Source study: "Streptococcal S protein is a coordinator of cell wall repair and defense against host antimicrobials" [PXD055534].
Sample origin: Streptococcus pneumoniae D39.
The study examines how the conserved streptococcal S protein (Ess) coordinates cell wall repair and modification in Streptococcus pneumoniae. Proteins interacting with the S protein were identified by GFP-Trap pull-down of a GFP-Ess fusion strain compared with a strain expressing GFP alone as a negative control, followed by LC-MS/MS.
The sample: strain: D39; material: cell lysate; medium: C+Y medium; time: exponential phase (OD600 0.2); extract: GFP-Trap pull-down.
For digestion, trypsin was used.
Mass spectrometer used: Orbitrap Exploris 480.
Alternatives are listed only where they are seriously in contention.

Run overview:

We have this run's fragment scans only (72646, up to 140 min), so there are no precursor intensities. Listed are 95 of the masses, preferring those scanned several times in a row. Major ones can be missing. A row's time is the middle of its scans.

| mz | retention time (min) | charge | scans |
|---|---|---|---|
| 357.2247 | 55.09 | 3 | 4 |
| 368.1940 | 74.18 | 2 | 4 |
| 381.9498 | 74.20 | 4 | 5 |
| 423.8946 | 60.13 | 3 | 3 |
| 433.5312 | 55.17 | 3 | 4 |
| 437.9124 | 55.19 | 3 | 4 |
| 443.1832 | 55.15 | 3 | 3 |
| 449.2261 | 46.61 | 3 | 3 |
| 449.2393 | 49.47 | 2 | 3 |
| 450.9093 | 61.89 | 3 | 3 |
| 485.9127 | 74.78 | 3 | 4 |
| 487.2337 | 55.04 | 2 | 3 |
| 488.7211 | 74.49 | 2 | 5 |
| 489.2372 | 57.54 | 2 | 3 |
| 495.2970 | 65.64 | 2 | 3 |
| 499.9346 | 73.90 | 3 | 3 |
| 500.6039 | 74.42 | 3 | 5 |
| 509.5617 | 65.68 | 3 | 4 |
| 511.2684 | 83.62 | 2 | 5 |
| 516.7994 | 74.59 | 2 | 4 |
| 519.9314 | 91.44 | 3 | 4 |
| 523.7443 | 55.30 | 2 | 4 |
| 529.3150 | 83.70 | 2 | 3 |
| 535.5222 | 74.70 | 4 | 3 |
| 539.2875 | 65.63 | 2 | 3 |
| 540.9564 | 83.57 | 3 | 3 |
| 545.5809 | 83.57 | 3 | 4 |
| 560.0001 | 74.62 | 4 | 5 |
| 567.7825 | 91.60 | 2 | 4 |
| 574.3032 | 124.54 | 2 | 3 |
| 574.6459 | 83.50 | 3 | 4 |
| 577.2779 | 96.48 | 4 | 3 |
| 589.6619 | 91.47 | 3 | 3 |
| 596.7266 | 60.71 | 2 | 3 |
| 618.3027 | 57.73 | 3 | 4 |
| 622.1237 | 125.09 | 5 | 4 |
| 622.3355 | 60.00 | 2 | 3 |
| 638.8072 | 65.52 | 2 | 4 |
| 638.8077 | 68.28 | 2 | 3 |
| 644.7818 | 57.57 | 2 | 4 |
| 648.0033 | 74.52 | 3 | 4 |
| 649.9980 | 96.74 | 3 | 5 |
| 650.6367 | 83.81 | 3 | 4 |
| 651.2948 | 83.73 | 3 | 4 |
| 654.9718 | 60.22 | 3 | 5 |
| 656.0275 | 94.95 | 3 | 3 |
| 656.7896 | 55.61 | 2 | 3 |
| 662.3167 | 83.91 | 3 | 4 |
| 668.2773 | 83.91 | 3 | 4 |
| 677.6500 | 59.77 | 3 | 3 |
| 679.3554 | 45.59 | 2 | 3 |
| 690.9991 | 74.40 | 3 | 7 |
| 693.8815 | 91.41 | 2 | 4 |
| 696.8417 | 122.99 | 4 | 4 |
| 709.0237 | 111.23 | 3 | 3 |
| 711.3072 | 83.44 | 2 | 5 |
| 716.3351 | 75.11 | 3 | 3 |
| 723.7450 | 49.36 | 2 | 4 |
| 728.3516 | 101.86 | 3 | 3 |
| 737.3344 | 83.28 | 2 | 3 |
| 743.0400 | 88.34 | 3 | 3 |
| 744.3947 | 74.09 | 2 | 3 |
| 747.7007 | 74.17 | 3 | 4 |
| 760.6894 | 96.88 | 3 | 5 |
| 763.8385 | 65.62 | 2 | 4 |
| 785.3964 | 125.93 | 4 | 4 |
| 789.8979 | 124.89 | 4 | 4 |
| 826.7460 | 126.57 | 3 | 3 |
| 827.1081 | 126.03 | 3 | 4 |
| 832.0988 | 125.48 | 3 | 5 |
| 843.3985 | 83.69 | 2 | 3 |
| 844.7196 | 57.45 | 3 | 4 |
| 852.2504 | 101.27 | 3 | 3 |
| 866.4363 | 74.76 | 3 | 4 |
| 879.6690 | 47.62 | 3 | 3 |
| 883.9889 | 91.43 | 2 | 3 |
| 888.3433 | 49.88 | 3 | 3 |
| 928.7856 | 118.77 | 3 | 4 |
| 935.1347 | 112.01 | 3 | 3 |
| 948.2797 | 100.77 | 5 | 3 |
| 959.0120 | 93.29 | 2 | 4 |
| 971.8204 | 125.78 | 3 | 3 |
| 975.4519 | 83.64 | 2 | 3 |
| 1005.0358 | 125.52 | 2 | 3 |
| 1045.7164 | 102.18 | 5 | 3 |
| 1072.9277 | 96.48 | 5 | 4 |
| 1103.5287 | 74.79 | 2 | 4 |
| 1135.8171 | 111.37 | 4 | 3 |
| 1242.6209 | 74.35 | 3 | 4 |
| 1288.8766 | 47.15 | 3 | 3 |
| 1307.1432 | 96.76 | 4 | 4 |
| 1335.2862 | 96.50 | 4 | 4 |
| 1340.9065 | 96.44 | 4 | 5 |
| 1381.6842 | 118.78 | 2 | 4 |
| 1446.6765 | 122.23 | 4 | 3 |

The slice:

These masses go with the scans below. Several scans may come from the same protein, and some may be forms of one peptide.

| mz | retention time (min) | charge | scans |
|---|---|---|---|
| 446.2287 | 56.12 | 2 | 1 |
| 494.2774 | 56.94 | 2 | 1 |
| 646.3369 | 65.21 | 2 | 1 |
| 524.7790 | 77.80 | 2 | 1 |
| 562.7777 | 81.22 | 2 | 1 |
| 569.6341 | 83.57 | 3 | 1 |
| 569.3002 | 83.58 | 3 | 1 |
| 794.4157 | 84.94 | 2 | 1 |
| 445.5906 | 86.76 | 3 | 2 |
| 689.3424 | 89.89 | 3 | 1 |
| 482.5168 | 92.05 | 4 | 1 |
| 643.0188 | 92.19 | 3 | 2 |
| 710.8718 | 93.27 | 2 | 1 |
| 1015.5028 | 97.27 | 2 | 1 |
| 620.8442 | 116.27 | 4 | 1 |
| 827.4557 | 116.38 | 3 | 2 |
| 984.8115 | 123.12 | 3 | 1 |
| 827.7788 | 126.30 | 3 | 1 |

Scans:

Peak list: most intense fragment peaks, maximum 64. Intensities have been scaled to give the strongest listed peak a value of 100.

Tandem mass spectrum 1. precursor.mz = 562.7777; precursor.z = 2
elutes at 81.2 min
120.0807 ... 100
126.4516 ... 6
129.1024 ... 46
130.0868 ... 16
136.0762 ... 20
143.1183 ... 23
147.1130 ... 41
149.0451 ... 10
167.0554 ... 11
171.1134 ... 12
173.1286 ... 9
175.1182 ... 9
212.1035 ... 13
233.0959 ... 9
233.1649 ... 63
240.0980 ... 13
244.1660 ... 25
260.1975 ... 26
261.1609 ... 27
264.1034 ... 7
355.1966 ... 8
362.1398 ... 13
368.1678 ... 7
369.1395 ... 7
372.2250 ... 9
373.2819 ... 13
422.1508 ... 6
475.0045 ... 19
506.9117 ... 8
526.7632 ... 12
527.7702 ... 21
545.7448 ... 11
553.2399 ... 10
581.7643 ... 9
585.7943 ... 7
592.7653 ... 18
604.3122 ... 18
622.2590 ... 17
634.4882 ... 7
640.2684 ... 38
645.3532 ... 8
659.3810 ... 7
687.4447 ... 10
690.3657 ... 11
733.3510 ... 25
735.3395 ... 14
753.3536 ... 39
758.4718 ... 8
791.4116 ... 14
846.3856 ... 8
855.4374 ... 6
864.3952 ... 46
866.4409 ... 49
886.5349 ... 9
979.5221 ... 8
Fragment matches: y1 = 147.1130, y2 = 244.1660, y3 = 372.2250, y5 = 604.3122, y6 = 733.3510, y7 = 864.3952, b2 = 261.1609, y1-H2O = 129.1024, y1-NH3 = 130.0868, y3-NH3 = 355.1966, y7-H2O = 846.3856, a2 = 233.1649, internal MET = 362.1398, imm F = 120.0807
Top candidate: FLMETMQPK
Reliability: 95%
Protein: tRNA 5-hydroxyuridine methyltransferase (trmR, A0A0H2ZMH1)

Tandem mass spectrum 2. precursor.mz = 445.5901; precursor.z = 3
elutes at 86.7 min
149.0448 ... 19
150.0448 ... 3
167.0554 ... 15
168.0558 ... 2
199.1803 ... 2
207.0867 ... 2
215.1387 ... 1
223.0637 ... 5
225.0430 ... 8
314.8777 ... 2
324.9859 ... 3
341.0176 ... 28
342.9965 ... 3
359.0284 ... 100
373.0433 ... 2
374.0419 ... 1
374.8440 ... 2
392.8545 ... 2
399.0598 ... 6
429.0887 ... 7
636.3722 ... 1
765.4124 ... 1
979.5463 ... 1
Fragment matches: y5 = 636.3722, y6 = 765.4124, y8 = 979.5463, a2 = 199.1803
Top candidate: ILETLEFDKVK
Reliability: 90%
Protein: Endonuclease MutS2 (mutS2, Q04M67)

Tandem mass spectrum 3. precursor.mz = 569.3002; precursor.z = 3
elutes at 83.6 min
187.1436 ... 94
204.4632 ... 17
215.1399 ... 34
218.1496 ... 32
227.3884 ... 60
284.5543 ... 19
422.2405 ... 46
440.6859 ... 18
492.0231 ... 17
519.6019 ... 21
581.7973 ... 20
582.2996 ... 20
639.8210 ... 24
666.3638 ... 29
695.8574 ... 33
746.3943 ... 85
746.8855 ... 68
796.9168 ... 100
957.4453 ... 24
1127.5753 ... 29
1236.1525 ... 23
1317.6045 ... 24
Fragment matches: y2 = 218.1496, y4 = 422.2405, y6 = 666.3638, y10^2+ = 581.7973, y12^2+ = 695.8574, y13^2+ = 746.3943, y14^2+ = 796.9168, b2 = 215.1399, a2 = 187.1436, y10^2+ M+1 = 582.2996
Top candidate: ITTIDRNPEMIGFAK
Reliability: 99%
Protein: tRNA 5-hydroxyuridine methyltransferase (trmR, A0A0H2ZMH1)

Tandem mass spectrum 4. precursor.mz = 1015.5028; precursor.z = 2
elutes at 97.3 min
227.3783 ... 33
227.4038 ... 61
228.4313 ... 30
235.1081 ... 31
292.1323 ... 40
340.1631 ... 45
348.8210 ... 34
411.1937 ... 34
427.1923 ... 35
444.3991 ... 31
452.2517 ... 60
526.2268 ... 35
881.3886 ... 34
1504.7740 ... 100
Fragment matches: y4 = 452.2517, y16 = 1504.7740, b2 = 235.1081, b3 = 292.1323, b5 = 526.2268, internal PQN = 340.1631
Top candidate: SFGYAPQNAGGSGATIVTFKG
Reliability: 60%
Protein: Endonuclease MutS2 (mutS2, Q04M67), if the peptide is right

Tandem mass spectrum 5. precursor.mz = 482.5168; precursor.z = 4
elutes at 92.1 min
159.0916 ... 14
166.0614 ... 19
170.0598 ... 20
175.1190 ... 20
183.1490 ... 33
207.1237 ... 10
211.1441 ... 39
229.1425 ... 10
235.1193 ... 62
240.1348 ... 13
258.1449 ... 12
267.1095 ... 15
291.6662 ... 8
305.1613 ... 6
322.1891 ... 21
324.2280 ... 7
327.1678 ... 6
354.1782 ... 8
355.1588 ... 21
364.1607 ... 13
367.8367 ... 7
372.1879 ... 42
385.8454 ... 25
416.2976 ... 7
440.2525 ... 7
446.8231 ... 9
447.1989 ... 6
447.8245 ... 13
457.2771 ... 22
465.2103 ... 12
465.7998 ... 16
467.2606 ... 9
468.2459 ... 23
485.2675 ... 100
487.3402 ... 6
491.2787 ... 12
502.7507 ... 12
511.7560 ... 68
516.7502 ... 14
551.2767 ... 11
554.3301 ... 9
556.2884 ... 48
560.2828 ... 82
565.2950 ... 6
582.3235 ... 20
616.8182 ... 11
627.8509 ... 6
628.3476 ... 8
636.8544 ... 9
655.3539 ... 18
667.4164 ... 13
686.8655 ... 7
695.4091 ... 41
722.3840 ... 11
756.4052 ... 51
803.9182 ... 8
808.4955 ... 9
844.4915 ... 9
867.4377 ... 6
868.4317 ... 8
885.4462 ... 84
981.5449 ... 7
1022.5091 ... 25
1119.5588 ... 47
Fragment matches: y1 = 175.1190, y2 = 322.1891, y4 = 556.2884, y5 = 655.3539, y6 = 756.4052, y7 = 885.4462, y8 = 1022.5091, y8^2+ = 511.7560, y9 = 1119.5588, y9^2+ = 560.2828, b2 = 258.1449, b3 = 372.1879, b4 = 485.2675, b5 = 582.3235, b5^2+ = 291.6662, b6 = 695.4091, b7 = 808.4955, b11^2+ = 636.8544, y2-NH3 = 305.1613, y7-H2O = 867.4377, y8-H2O^2+ = 502.7507, y9-H2O^2+ = 551.2767, b2-H2O = 240.1348, b3-H2O = 354.1782, b3-NH3 = 355.1588, b4-H2O = 467.2606, b4-NH3 = 468.2459, b5-NH3 = 565.2950, b11-H2O^2+ = 627.8509, a4 = 457.2771, a5 = 554.3301, a6 = 667.4164, internal IP-CO = 183.1490, internal PH-CO = 207.1237, internal IP = 211.1441, internal PH = 235.1193, internal HE = 267.1095, internal IPI = 324.2280, internal PHE = 364.1607, internal PHET = 465.2103, b11-H2O^2+ M+1 = 628.3476
Top candidate: KENIPIIPHETVAYFR
Reliability: 99%
Protein: tRNA 5-hydroxyuridine methyltransferase (trmR, A0A0H2ZMH1)

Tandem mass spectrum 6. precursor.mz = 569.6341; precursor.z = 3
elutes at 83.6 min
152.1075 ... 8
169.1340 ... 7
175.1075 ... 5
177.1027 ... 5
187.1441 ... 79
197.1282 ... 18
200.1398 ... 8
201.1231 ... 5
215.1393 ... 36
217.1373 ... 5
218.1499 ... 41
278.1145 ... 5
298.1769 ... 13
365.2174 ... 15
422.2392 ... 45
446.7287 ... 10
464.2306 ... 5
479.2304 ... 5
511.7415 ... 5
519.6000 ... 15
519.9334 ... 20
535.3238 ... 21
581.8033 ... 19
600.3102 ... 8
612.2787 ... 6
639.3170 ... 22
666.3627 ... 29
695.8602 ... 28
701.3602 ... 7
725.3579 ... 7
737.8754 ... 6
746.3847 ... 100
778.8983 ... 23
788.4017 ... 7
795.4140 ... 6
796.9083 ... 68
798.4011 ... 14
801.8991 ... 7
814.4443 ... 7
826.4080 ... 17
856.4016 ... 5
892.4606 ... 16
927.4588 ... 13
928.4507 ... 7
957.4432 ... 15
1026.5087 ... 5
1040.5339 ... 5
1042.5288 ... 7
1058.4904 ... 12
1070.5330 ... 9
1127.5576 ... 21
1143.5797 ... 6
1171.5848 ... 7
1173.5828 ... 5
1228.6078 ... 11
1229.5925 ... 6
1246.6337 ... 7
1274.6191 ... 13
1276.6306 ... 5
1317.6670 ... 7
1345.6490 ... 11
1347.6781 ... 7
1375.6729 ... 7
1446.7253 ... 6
Fragment matches: y2 = 218.1499, y3 = 365.2174, y4 = 422.2392, y5 = 535.3238, y6 = 666.3627, y7 = 795.4140, y8 = 892.4606, y8^2+ = 446.7287, y10^2+ = 581.8033, y11^2+ = 639.3170, y12^2+ = 695.8602, y13^2+ = 746.3847, y14^2+ = 796.9083, b2 = 215.1393, b7 = 814.4443, b9 = 1040.5339, b10 = 1171.5848, y2-H2O = 200.1398, y2-NH3 = 201.1231, y13-NH3^2+ = 737.8754, y14-NH3^2+ = 788.4017, b2-H2O = 197.1282, b3-H2O = 298.1769, a2 = 187.1441, a10 = 1143.5797
Top candidate: ITTIDRNPEMIGFAK picked at isotope +1
Reliability: 99%
Protein: tRNA 5-hydroxyuridine methyltransferase (trmR, A0A0H2ZMH1)

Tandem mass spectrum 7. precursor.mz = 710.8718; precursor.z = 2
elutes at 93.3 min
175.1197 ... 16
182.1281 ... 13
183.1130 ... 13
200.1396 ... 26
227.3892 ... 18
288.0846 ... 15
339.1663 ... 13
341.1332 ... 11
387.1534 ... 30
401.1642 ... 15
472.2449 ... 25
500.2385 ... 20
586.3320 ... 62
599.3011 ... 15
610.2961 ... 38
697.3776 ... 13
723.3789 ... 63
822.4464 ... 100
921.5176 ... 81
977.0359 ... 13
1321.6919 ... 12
Fragment matches: y1 = 175.1197, y5 = 610.2961, y6 = 723.3789, y7 = 822.4464, y8 = 921.5176, y12 = 1321.6919, b4 = 387.1534, b5 = 500.2385, b6 = 599.3011, a5 = 472.2449, internal GDD = 288.0846
Top candidate: VGDDIVVLSYGQR
Reliability: 99%
Protein: Endonuclease MutS2 (mutS2, Q04M67)

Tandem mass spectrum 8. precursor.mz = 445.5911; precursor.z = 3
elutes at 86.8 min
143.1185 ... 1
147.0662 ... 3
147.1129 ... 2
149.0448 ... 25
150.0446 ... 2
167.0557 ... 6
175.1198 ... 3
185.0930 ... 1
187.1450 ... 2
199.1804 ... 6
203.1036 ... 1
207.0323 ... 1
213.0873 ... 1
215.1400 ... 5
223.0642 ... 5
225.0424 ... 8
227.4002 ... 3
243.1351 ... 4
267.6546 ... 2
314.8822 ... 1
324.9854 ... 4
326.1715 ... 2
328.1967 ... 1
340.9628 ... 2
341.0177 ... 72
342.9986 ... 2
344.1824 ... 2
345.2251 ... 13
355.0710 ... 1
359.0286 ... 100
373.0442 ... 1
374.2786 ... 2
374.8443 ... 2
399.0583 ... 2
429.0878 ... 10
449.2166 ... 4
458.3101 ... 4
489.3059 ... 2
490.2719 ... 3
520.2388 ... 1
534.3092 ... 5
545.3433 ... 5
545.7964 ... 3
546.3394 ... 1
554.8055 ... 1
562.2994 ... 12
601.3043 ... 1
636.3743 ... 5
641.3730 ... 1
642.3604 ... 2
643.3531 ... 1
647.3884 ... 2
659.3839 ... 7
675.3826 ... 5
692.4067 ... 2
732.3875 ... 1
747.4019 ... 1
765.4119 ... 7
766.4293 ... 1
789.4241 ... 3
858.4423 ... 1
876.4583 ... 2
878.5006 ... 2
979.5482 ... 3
The same precursor as scan 2 and at about the same time. Shared peaks include scan 2's y5, y6 and y8.
Fragment matches: y1 = 147.1129, y3 = 374.2786, y4 = 489.3059, y5 = 636.3743, y6 = 765.4119, y7 = 878.5006, y8 = 979.5482, y8^2+ = 490.2719, y9^2+ = 554.8055, y6-H2O = 747.4019, y9-H2O^2+ = 545.7964, a2 = 199.1804
Top candidate: ILETLEFDKVK
Reliability: 90%
Protein: Endonuclease MutS2 (mutS2, Q04M67)
Probably mixed in: YRELINSLGLR [z=3] - y1 = 175.1198, y3 = 345.2251, b3 = 449.2166, y4 = 458.3101, y5 = 545.3433, b4 = 562.2994, y6 = 659.3839, b5 = 675.3826, b6 = 789.4241, b7 = 876.4583

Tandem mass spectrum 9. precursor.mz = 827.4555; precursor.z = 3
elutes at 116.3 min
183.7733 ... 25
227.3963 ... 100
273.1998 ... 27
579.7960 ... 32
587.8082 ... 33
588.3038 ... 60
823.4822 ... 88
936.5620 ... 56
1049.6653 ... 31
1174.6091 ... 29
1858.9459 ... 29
Fragment matches: y7 = 823.4822, y8 = 936.5620, y9 = 1049.6653, b11 = 1174.6091, b11^2+ = 587.8082
Top candidate: VRPHAAEIANDAWIIGHLDLIR
Reliability: 60%
Protein: Endonuclease MutS2 (mutS2, Q04M67), if the peptide is right

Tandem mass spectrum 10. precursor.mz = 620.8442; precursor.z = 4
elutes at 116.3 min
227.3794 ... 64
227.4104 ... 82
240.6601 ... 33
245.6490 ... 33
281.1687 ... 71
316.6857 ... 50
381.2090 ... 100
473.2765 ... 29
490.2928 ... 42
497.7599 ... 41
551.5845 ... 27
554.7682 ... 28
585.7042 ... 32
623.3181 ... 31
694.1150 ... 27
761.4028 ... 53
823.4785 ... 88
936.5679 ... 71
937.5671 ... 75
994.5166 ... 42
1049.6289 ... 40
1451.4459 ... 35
Fragment matches: y7 = 823.4785, y8 = 936.5679, y9 = 1049.6289, b4 = 490.2928, b4^2+ = 245.6490, b5^2+ = 281.1687, b6^2+ = 316.6857, b7 = 761.4028, b7^2+ = 381.2090, b12^2+ = 623.3181, y8 M+1 = 937.5671
Top candidate: VRPHAAEIANDAWIIGHLDLIR
Reliability: 90%
Protein: Endonuclease MutS2 (mutS2, Q04M67)

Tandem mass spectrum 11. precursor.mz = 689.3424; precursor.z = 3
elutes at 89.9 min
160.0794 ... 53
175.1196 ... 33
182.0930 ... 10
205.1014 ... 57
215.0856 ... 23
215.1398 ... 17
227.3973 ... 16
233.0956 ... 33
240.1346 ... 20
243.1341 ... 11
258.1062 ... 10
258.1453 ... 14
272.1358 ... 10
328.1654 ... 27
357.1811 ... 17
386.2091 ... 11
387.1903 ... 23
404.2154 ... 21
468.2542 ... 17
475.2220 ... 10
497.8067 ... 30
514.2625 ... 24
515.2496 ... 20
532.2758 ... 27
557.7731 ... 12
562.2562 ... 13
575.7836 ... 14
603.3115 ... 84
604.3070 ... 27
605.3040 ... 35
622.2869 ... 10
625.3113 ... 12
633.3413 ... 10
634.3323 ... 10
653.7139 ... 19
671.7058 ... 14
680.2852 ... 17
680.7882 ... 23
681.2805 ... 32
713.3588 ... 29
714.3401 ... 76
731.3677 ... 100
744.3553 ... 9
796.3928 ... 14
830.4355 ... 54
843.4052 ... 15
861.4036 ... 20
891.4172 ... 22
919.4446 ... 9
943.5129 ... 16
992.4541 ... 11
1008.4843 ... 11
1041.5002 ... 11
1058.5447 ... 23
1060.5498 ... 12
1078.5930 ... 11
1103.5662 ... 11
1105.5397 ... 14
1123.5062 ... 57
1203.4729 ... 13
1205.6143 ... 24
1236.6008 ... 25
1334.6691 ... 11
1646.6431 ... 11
Fragment matches: y3 = 404.2154, y4 = 532.2758, y5 = 603.3115, y6 = 731.3677, y7 = 830.4355, y8 = 943.5129, y9 = 1058.5447, y10 = 1205.6143, y11 = 1334.6691, y13^2+ = 796.3928, b2 = 233.0956, b4 = 475.2220, b7 = 861.4036, b8 = 1008.4843, b9 = 1123.5062, b9^2+ = 562.2562, b10 = 1236.6008, y2-H2O = 258.1453, y3-H2O = 386.2091, y3-NH3 = 387.1903, y4-H2O = 514.2625, y4-NH3 = 515.2496, y6-H2O = 713.3588, y6-H2O^2+ = 357.1811, b2-H2O = 215.0856, b3-H2O = 328.1654, b6-H2O = 714.3401, b7-H2O = 843.4052, a2 = 205.1014, internal TL = 215.1398, internal LE = 243.1341
Top candidate: MTLEEKEFDLVQAQQEK
Reliability: 99%
Protein: Endonuclease MutS2 (mutS2, Q04M67)

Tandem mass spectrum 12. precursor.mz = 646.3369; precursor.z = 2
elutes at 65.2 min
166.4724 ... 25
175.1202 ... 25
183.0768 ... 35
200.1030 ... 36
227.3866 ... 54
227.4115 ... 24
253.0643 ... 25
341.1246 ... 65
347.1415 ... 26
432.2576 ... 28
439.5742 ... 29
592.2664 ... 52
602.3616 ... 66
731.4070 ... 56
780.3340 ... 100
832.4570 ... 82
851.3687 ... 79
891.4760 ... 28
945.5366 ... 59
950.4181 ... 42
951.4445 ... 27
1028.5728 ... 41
Fragment matches: y1 = 175.1202, y4 = 432.2576, y6 = 602.3616, y7 = 731.4070, y8 = 832.4570, y9 = 945.5366, b2 = 200.1030, b3 = 347.1415, y10-CH4SO = 1028.5728, b2-NH3 = 183.0768
Top candidate: AQM[+15.9949]LTEGIVASR
Reliability: 99%
Protein: Endonuclease MutS2 (mutS2, Q04M67)

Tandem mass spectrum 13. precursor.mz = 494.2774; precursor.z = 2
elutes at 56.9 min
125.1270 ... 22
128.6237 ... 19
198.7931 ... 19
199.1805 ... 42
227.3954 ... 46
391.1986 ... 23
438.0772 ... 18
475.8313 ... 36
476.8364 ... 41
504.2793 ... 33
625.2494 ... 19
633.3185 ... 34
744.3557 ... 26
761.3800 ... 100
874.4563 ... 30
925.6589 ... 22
Fragment matches: y3 = 391.1986, y4 = 504.2793, y5 = 633.3185, y6 = 761.3800, y7 = 874.4563, y6-NH3 = 744.3557, a2 = 199.1805
Top candidate: ILQEISER
Reliability: 65%
Other possibilities: ILQELSER, probability 35%
The sequence fits with Ile and with Leu.
Protein: Endonuclease MutS2 (mutS2, Q04M67)

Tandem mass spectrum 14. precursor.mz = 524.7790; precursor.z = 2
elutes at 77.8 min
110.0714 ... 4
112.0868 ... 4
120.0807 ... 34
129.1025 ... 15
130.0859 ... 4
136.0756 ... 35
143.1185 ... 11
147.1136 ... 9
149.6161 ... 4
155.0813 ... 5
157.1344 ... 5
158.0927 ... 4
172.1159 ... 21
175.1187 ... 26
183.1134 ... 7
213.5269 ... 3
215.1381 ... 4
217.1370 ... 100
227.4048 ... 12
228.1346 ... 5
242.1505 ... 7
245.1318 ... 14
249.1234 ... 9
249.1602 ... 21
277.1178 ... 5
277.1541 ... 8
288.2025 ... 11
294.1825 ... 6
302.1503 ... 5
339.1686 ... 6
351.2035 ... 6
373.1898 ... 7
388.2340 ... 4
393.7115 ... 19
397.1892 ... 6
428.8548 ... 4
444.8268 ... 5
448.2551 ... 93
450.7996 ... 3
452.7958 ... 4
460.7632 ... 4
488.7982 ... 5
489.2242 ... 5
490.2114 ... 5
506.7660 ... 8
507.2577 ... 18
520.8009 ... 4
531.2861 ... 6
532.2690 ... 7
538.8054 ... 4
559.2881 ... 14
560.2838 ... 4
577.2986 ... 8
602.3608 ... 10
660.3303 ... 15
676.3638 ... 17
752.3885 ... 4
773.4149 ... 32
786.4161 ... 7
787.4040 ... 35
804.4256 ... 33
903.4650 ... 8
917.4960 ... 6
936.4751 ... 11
Fragment matches: y1 = 147.1136, y2 = 294.1825, y3 = 351.2035, y4 = 448.2551, y5 = 577.2986, y6 = 676.3638, y7 = 804.4256, b2 = 245.1318, b3 = 373.1898, y1-H2O = 129.1025, y1-NH3 = 130.0859, y2-NH3 = 277.1541, y5-H2O = 559.2881, y7-H2O = 786.4161, y7-NH3 = 787.4040, y7-H2O^2+ = 393.7115, a2 = 217.1370, internal PG = 155.0813, internal QV = 228.1346, internal IQ = 242.1505, internal PGF = 302.1503, imm F = 120.0807
Top candidate: MIQVEPGFK
Reliability: 99%
Protein: Amino acid ABC transporter, amino acid-binding protein/permease protein (SPD_0412, A0A0H2ZNS9)

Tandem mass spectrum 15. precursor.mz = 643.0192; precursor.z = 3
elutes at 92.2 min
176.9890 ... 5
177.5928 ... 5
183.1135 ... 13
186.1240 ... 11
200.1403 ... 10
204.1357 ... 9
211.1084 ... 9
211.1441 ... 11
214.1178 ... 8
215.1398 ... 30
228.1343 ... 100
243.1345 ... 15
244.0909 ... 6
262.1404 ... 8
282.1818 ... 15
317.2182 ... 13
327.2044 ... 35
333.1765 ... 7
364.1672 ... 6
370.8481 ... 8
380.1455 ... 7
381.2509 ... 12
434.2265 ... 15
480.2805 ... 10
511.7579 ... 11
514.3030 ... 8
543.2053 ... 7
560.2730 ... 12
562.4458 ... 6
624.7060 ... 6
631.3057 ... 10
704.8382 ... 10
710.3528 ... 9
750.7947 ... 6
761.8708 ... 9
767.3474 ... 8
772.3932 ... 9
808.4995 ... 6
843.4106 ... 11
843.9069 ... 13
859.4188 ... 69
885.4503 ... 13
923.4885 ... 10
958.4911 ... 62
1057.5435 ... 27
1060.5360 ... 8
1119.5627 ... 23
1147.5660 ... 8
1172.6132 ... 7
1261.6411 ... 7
Same neutral mass as scan 5, at another charge and at about the same time. The peaks in common include that scan's b7, y7, y8^2+ and y9.
Fragment matches: y7 = 885.4503, y8^2+ = 511.7579, y9 = 1119.5627, b7 = 808.4995, y7-H2O^2+ = 434.2265, b3-H2O^2+ = 177.5928
Top candidate: KENIPIIPHETVAYFR
Reliability: 60%
Protein: tRNA 5-hydroxyuridine methyltransferase (trmR, A0A0H2ZMH1), if the peptide is right
Probably mixed in: LNVVSEYYLGK [z=2] - y2 = 204.1357, b2 = 228.1343, y3 = 317.2182, b3 = 327.2044, y4 = 480.2805, y6 = 772.3932, y7 = 859.4188, y8 = 958.4911

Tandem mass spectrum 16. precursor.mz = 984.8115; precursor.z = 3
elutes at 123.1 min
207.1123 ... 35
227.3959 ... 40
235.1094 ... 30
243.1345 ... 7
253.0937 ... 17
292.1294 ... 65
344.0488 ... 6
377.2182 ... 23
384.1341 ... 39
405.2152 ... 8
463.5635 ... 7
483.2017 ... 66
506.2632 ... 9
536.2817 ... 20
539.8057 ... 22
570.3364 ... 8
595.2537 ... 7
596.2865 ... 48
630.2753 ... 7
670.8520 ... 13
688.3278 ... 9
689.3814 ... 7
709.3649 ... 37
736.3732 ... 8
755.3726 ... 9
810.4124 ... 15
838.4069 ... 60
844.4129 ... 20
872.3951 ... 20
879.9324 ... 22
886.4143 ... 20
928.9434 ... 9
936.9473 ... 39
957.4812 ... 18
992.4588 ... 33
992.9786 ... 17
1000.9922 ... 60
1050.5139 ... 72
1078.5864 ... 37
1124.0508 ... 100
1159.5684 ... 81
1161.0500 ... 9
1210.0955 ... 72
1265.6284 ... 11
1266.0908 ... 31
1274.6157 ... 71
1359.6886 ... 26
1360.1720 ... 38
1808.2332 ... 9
Fragment matches: y4 = 536.2817, y9 = 1078.5864, y9^2+ = 539.8057, y11^2+ = 670.8520, y14^2+ = 844.4129, y15^2+ = 879.9324, y16^2+ = 936.9473, y17^2+ = 1000.9922, y18^2+ = 1050.5139, y19^2+ = 1124.0508, y20^2+ = 1159.5684, y21^2+ = 1210.0955, y22^2+ = 1274.6157, y24^2+ = 1359.6886, b2 = 235.1094, b3 = 292.1294, b4 = 405.2152, b12 = 1265.6284, y17-NH3^2+ = 992.4588, y22-NH3^2+ = 1266.0908, b7-H2O = 688.3278, a2 = 207.1123, a4 = 377.2182, internal IE = 243.1345
Top candidate: AYGIETAFVQNASMEFDTATLRPTYR
Reliability: 99%
Protein: Endonuclease MutS2 (mutS2, Q04M67)

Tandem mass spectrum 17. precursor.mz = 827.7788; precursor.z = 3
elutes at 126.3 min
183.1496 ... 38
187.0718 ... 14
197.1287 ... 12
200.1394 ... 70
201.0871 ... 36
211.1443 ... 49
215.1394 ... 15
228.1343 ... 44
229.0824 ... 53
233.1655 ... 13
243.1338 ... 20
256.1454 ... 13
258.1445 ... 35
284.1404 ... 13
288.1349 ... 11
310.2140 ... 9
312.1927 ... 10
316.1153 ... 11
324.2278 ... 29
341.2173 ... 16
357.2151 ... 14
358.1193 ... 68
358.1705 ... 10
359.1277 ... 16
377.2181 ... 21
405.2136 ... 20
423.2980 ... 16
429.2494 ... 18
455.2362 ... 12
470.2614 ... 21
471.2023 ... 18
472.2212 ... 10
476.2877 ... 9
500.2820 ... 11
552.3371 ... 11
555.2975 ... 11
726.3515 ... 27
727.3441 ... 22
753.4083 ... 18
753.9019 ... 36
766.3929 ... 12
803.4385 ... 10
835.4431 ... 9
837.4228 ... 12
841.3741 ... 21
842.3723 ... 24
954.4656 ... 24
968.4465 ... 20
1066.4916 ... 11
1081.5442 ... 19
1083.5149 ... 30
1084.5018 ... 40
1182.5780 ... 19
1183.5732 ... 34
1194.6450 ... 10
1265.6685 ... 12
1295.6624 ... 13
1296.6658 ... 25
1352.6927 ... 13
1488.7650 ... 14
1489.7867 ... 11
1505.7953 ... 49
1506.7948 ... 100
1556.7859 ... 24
Fragment matches: y4 = 429.2494, y5 = 500.2820, y7 = 766.3929, y8 = 837.4228, y9 = 968.4465, y10 = 1081.5442, y11 = 1194.6450, y12 = 1265.6685, y13 = 1352.6927, y15 = 1556.7859, y16^2+ = 835.4431, b2 = 228.1343, b3 = 341.2173, b4 = 470.2614, a2 = 200.1394, internal IGFS = 405.2136
Top candidate: NILEIGTAIGFSALLMAEHAPNAK
Reliability: 99%
Protein: tRNA 5-hydroxyuridine methyltransferase (trmR, A0A0H2ZMH1)

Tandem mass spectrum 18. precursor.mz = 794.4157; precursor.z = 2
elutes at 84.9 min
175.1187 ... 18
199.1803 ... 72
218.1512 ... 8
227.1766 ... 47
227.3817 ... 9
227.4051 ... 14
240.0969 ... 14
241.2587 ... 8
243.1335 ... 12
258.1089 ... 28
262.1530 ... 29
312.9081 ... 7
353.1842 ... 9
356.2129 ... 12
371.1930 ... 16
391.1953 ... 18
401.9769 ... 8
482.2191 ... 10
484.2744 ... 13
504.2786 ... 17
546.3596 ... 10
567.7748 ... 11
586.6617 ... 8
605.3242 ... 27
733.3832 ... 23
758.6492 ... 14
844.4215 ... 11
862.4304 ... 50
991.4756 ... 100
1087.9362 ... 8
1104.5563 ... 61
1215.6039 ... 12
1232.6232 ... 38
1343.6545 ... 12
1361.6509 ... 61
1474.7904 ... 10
Fragment matches: y1 = 175.1187, y2 = 262.1530, y3 = 391.1953, y4 = 504.2786, y5 = 605.3242, y6 = 733.3832, y7 = 862.4304, y8 = 991.4756, y9 = 1104.5563, y10 = 1232.6232, y11 = 1361.6509, b2 = 227.1766, b3 = 356.2129, b4 = 484.2744, y7-H2O = 844.4215, y10-NH3 = 1215.6039, y11-H2O = 1343.6545, a2 = 199.1803, internal EQ-H2O = 240.0969, internal IE = 243.1335, internal EQ = 258.1089, internal IEQ-H2O = 353.1842, internal IEQ = 371.1930
Top candidate: IIEQLEEQTLESR
Reliability: 99%
Protein: Endonuclease MutS2 (mutS2, Q04M67)

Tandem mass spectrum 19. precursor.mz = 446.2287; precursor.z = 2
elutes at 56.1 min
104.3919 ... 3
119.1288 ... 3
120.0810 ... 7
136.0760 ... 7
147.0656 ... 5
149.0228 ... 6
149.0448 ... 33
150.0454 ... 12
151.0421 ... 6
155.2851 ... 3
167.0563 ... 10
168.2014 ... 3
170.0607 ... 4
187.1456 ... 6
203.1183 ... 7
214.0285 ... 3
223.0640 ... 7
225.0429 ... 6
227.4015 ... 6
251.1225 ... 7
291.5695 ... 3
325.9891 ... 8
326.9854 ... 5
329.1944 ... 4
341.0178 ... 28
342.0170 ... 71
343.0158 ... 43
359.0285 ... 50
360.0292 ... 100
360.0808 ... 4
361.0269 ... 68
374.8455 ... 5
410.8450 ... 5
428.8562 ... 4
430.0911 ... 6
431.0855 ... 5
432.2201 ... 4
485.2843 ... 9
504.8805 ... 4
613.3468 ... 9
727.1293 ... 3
Fragment matches: y3 = 329.1944, y5 = 485.2843, y6 = 613.3468, a2 = 251.1225, imm F = 120.0810
Top candidate: FMQGVPGR
Reliability: 90%
Protein: Endonuclease MutS2 (mutS2, Q04M67)

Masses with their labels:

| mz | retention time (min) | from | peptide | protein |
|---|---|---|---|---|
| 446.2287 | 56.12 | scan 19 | FMQGVPGR | mutS2 |
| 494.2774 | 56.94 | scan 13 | ILQEISER (I or L uncertain) | mutS2 |
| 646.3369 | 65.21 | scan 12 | AQM[+15.9949]LTEGIVASR | mutS2 |
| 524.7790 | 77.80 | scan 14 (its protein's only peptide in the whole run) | MIQVEPGFK | Amino acid ABC transporter, amino acid-binding protein/permease protein (A0A0H2ZNS9) (rests on one peptide) |
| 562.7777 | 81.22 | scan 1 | FLMETMQPK | trmR |
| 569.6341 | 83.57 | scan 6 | ITTIDRNPEMIGFAK picked at isotope +1 | trmR |
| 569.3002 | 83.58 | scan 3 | ITTIDRNPEMIGFAK | trmR |
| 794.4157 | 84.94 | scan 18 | IIEQLEEQTLESR | mutS2 |
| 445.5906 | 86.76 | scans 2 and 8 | ILETLEFDKVK | mutS2 |
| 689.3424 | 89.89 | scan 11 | MTLEEKEFDLVQAQQEK | mutS2 |
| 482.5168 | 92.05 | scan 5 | KENIPIIPHETVAYFR | trmR |
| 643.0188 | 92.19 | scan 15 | KENIPIIPHETVAYFR (uncertain) | trmR, if the peptide is right |
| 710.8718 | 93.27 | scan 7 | VGDDIVVLSYGQR | mutS2 |
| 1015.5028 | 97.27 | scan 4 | SFGYAPQNAGGSGATIVTFKG (uncertain) | mutS2, if the peptide is right |
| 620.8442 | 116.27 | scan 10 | VRPHAAEIANDAWIIGHLDLIR | mutS2 |
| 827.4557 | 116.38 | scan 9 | VRPHAAEIANDAWIIGHLDLIR (uncertain) | mutS2, if the peptide is right |
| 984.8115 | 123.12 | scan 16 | AYGIETAFVQNASMEFDTATLRPTYR | mutS2 |
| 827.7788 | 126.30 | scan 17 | NILEIGTAIGFSALLMAEHAPNAK | trmR |

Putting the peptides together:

- Scans 1, 3, 5, 6 and 17: 4 peptides of tRNA 5-hydroxyuridine methyltransferase (trmR, A0A0H2ZMH1). These scans cover residues 46-109 of its 237 residues. Scan 15 may belong here too.
- Scans 2, 7, 8, 10, 11, 12, 13, 16, 18 and 19: 9 peptides of Endonuclease MutS2 (mutS2, Q04M67). These scans cover residues 5-15, 177-188, 246-275, 448-481, 514-526, 631-643 and 664-680 of its 778 residues. Scans 4 and 9 may belong here too.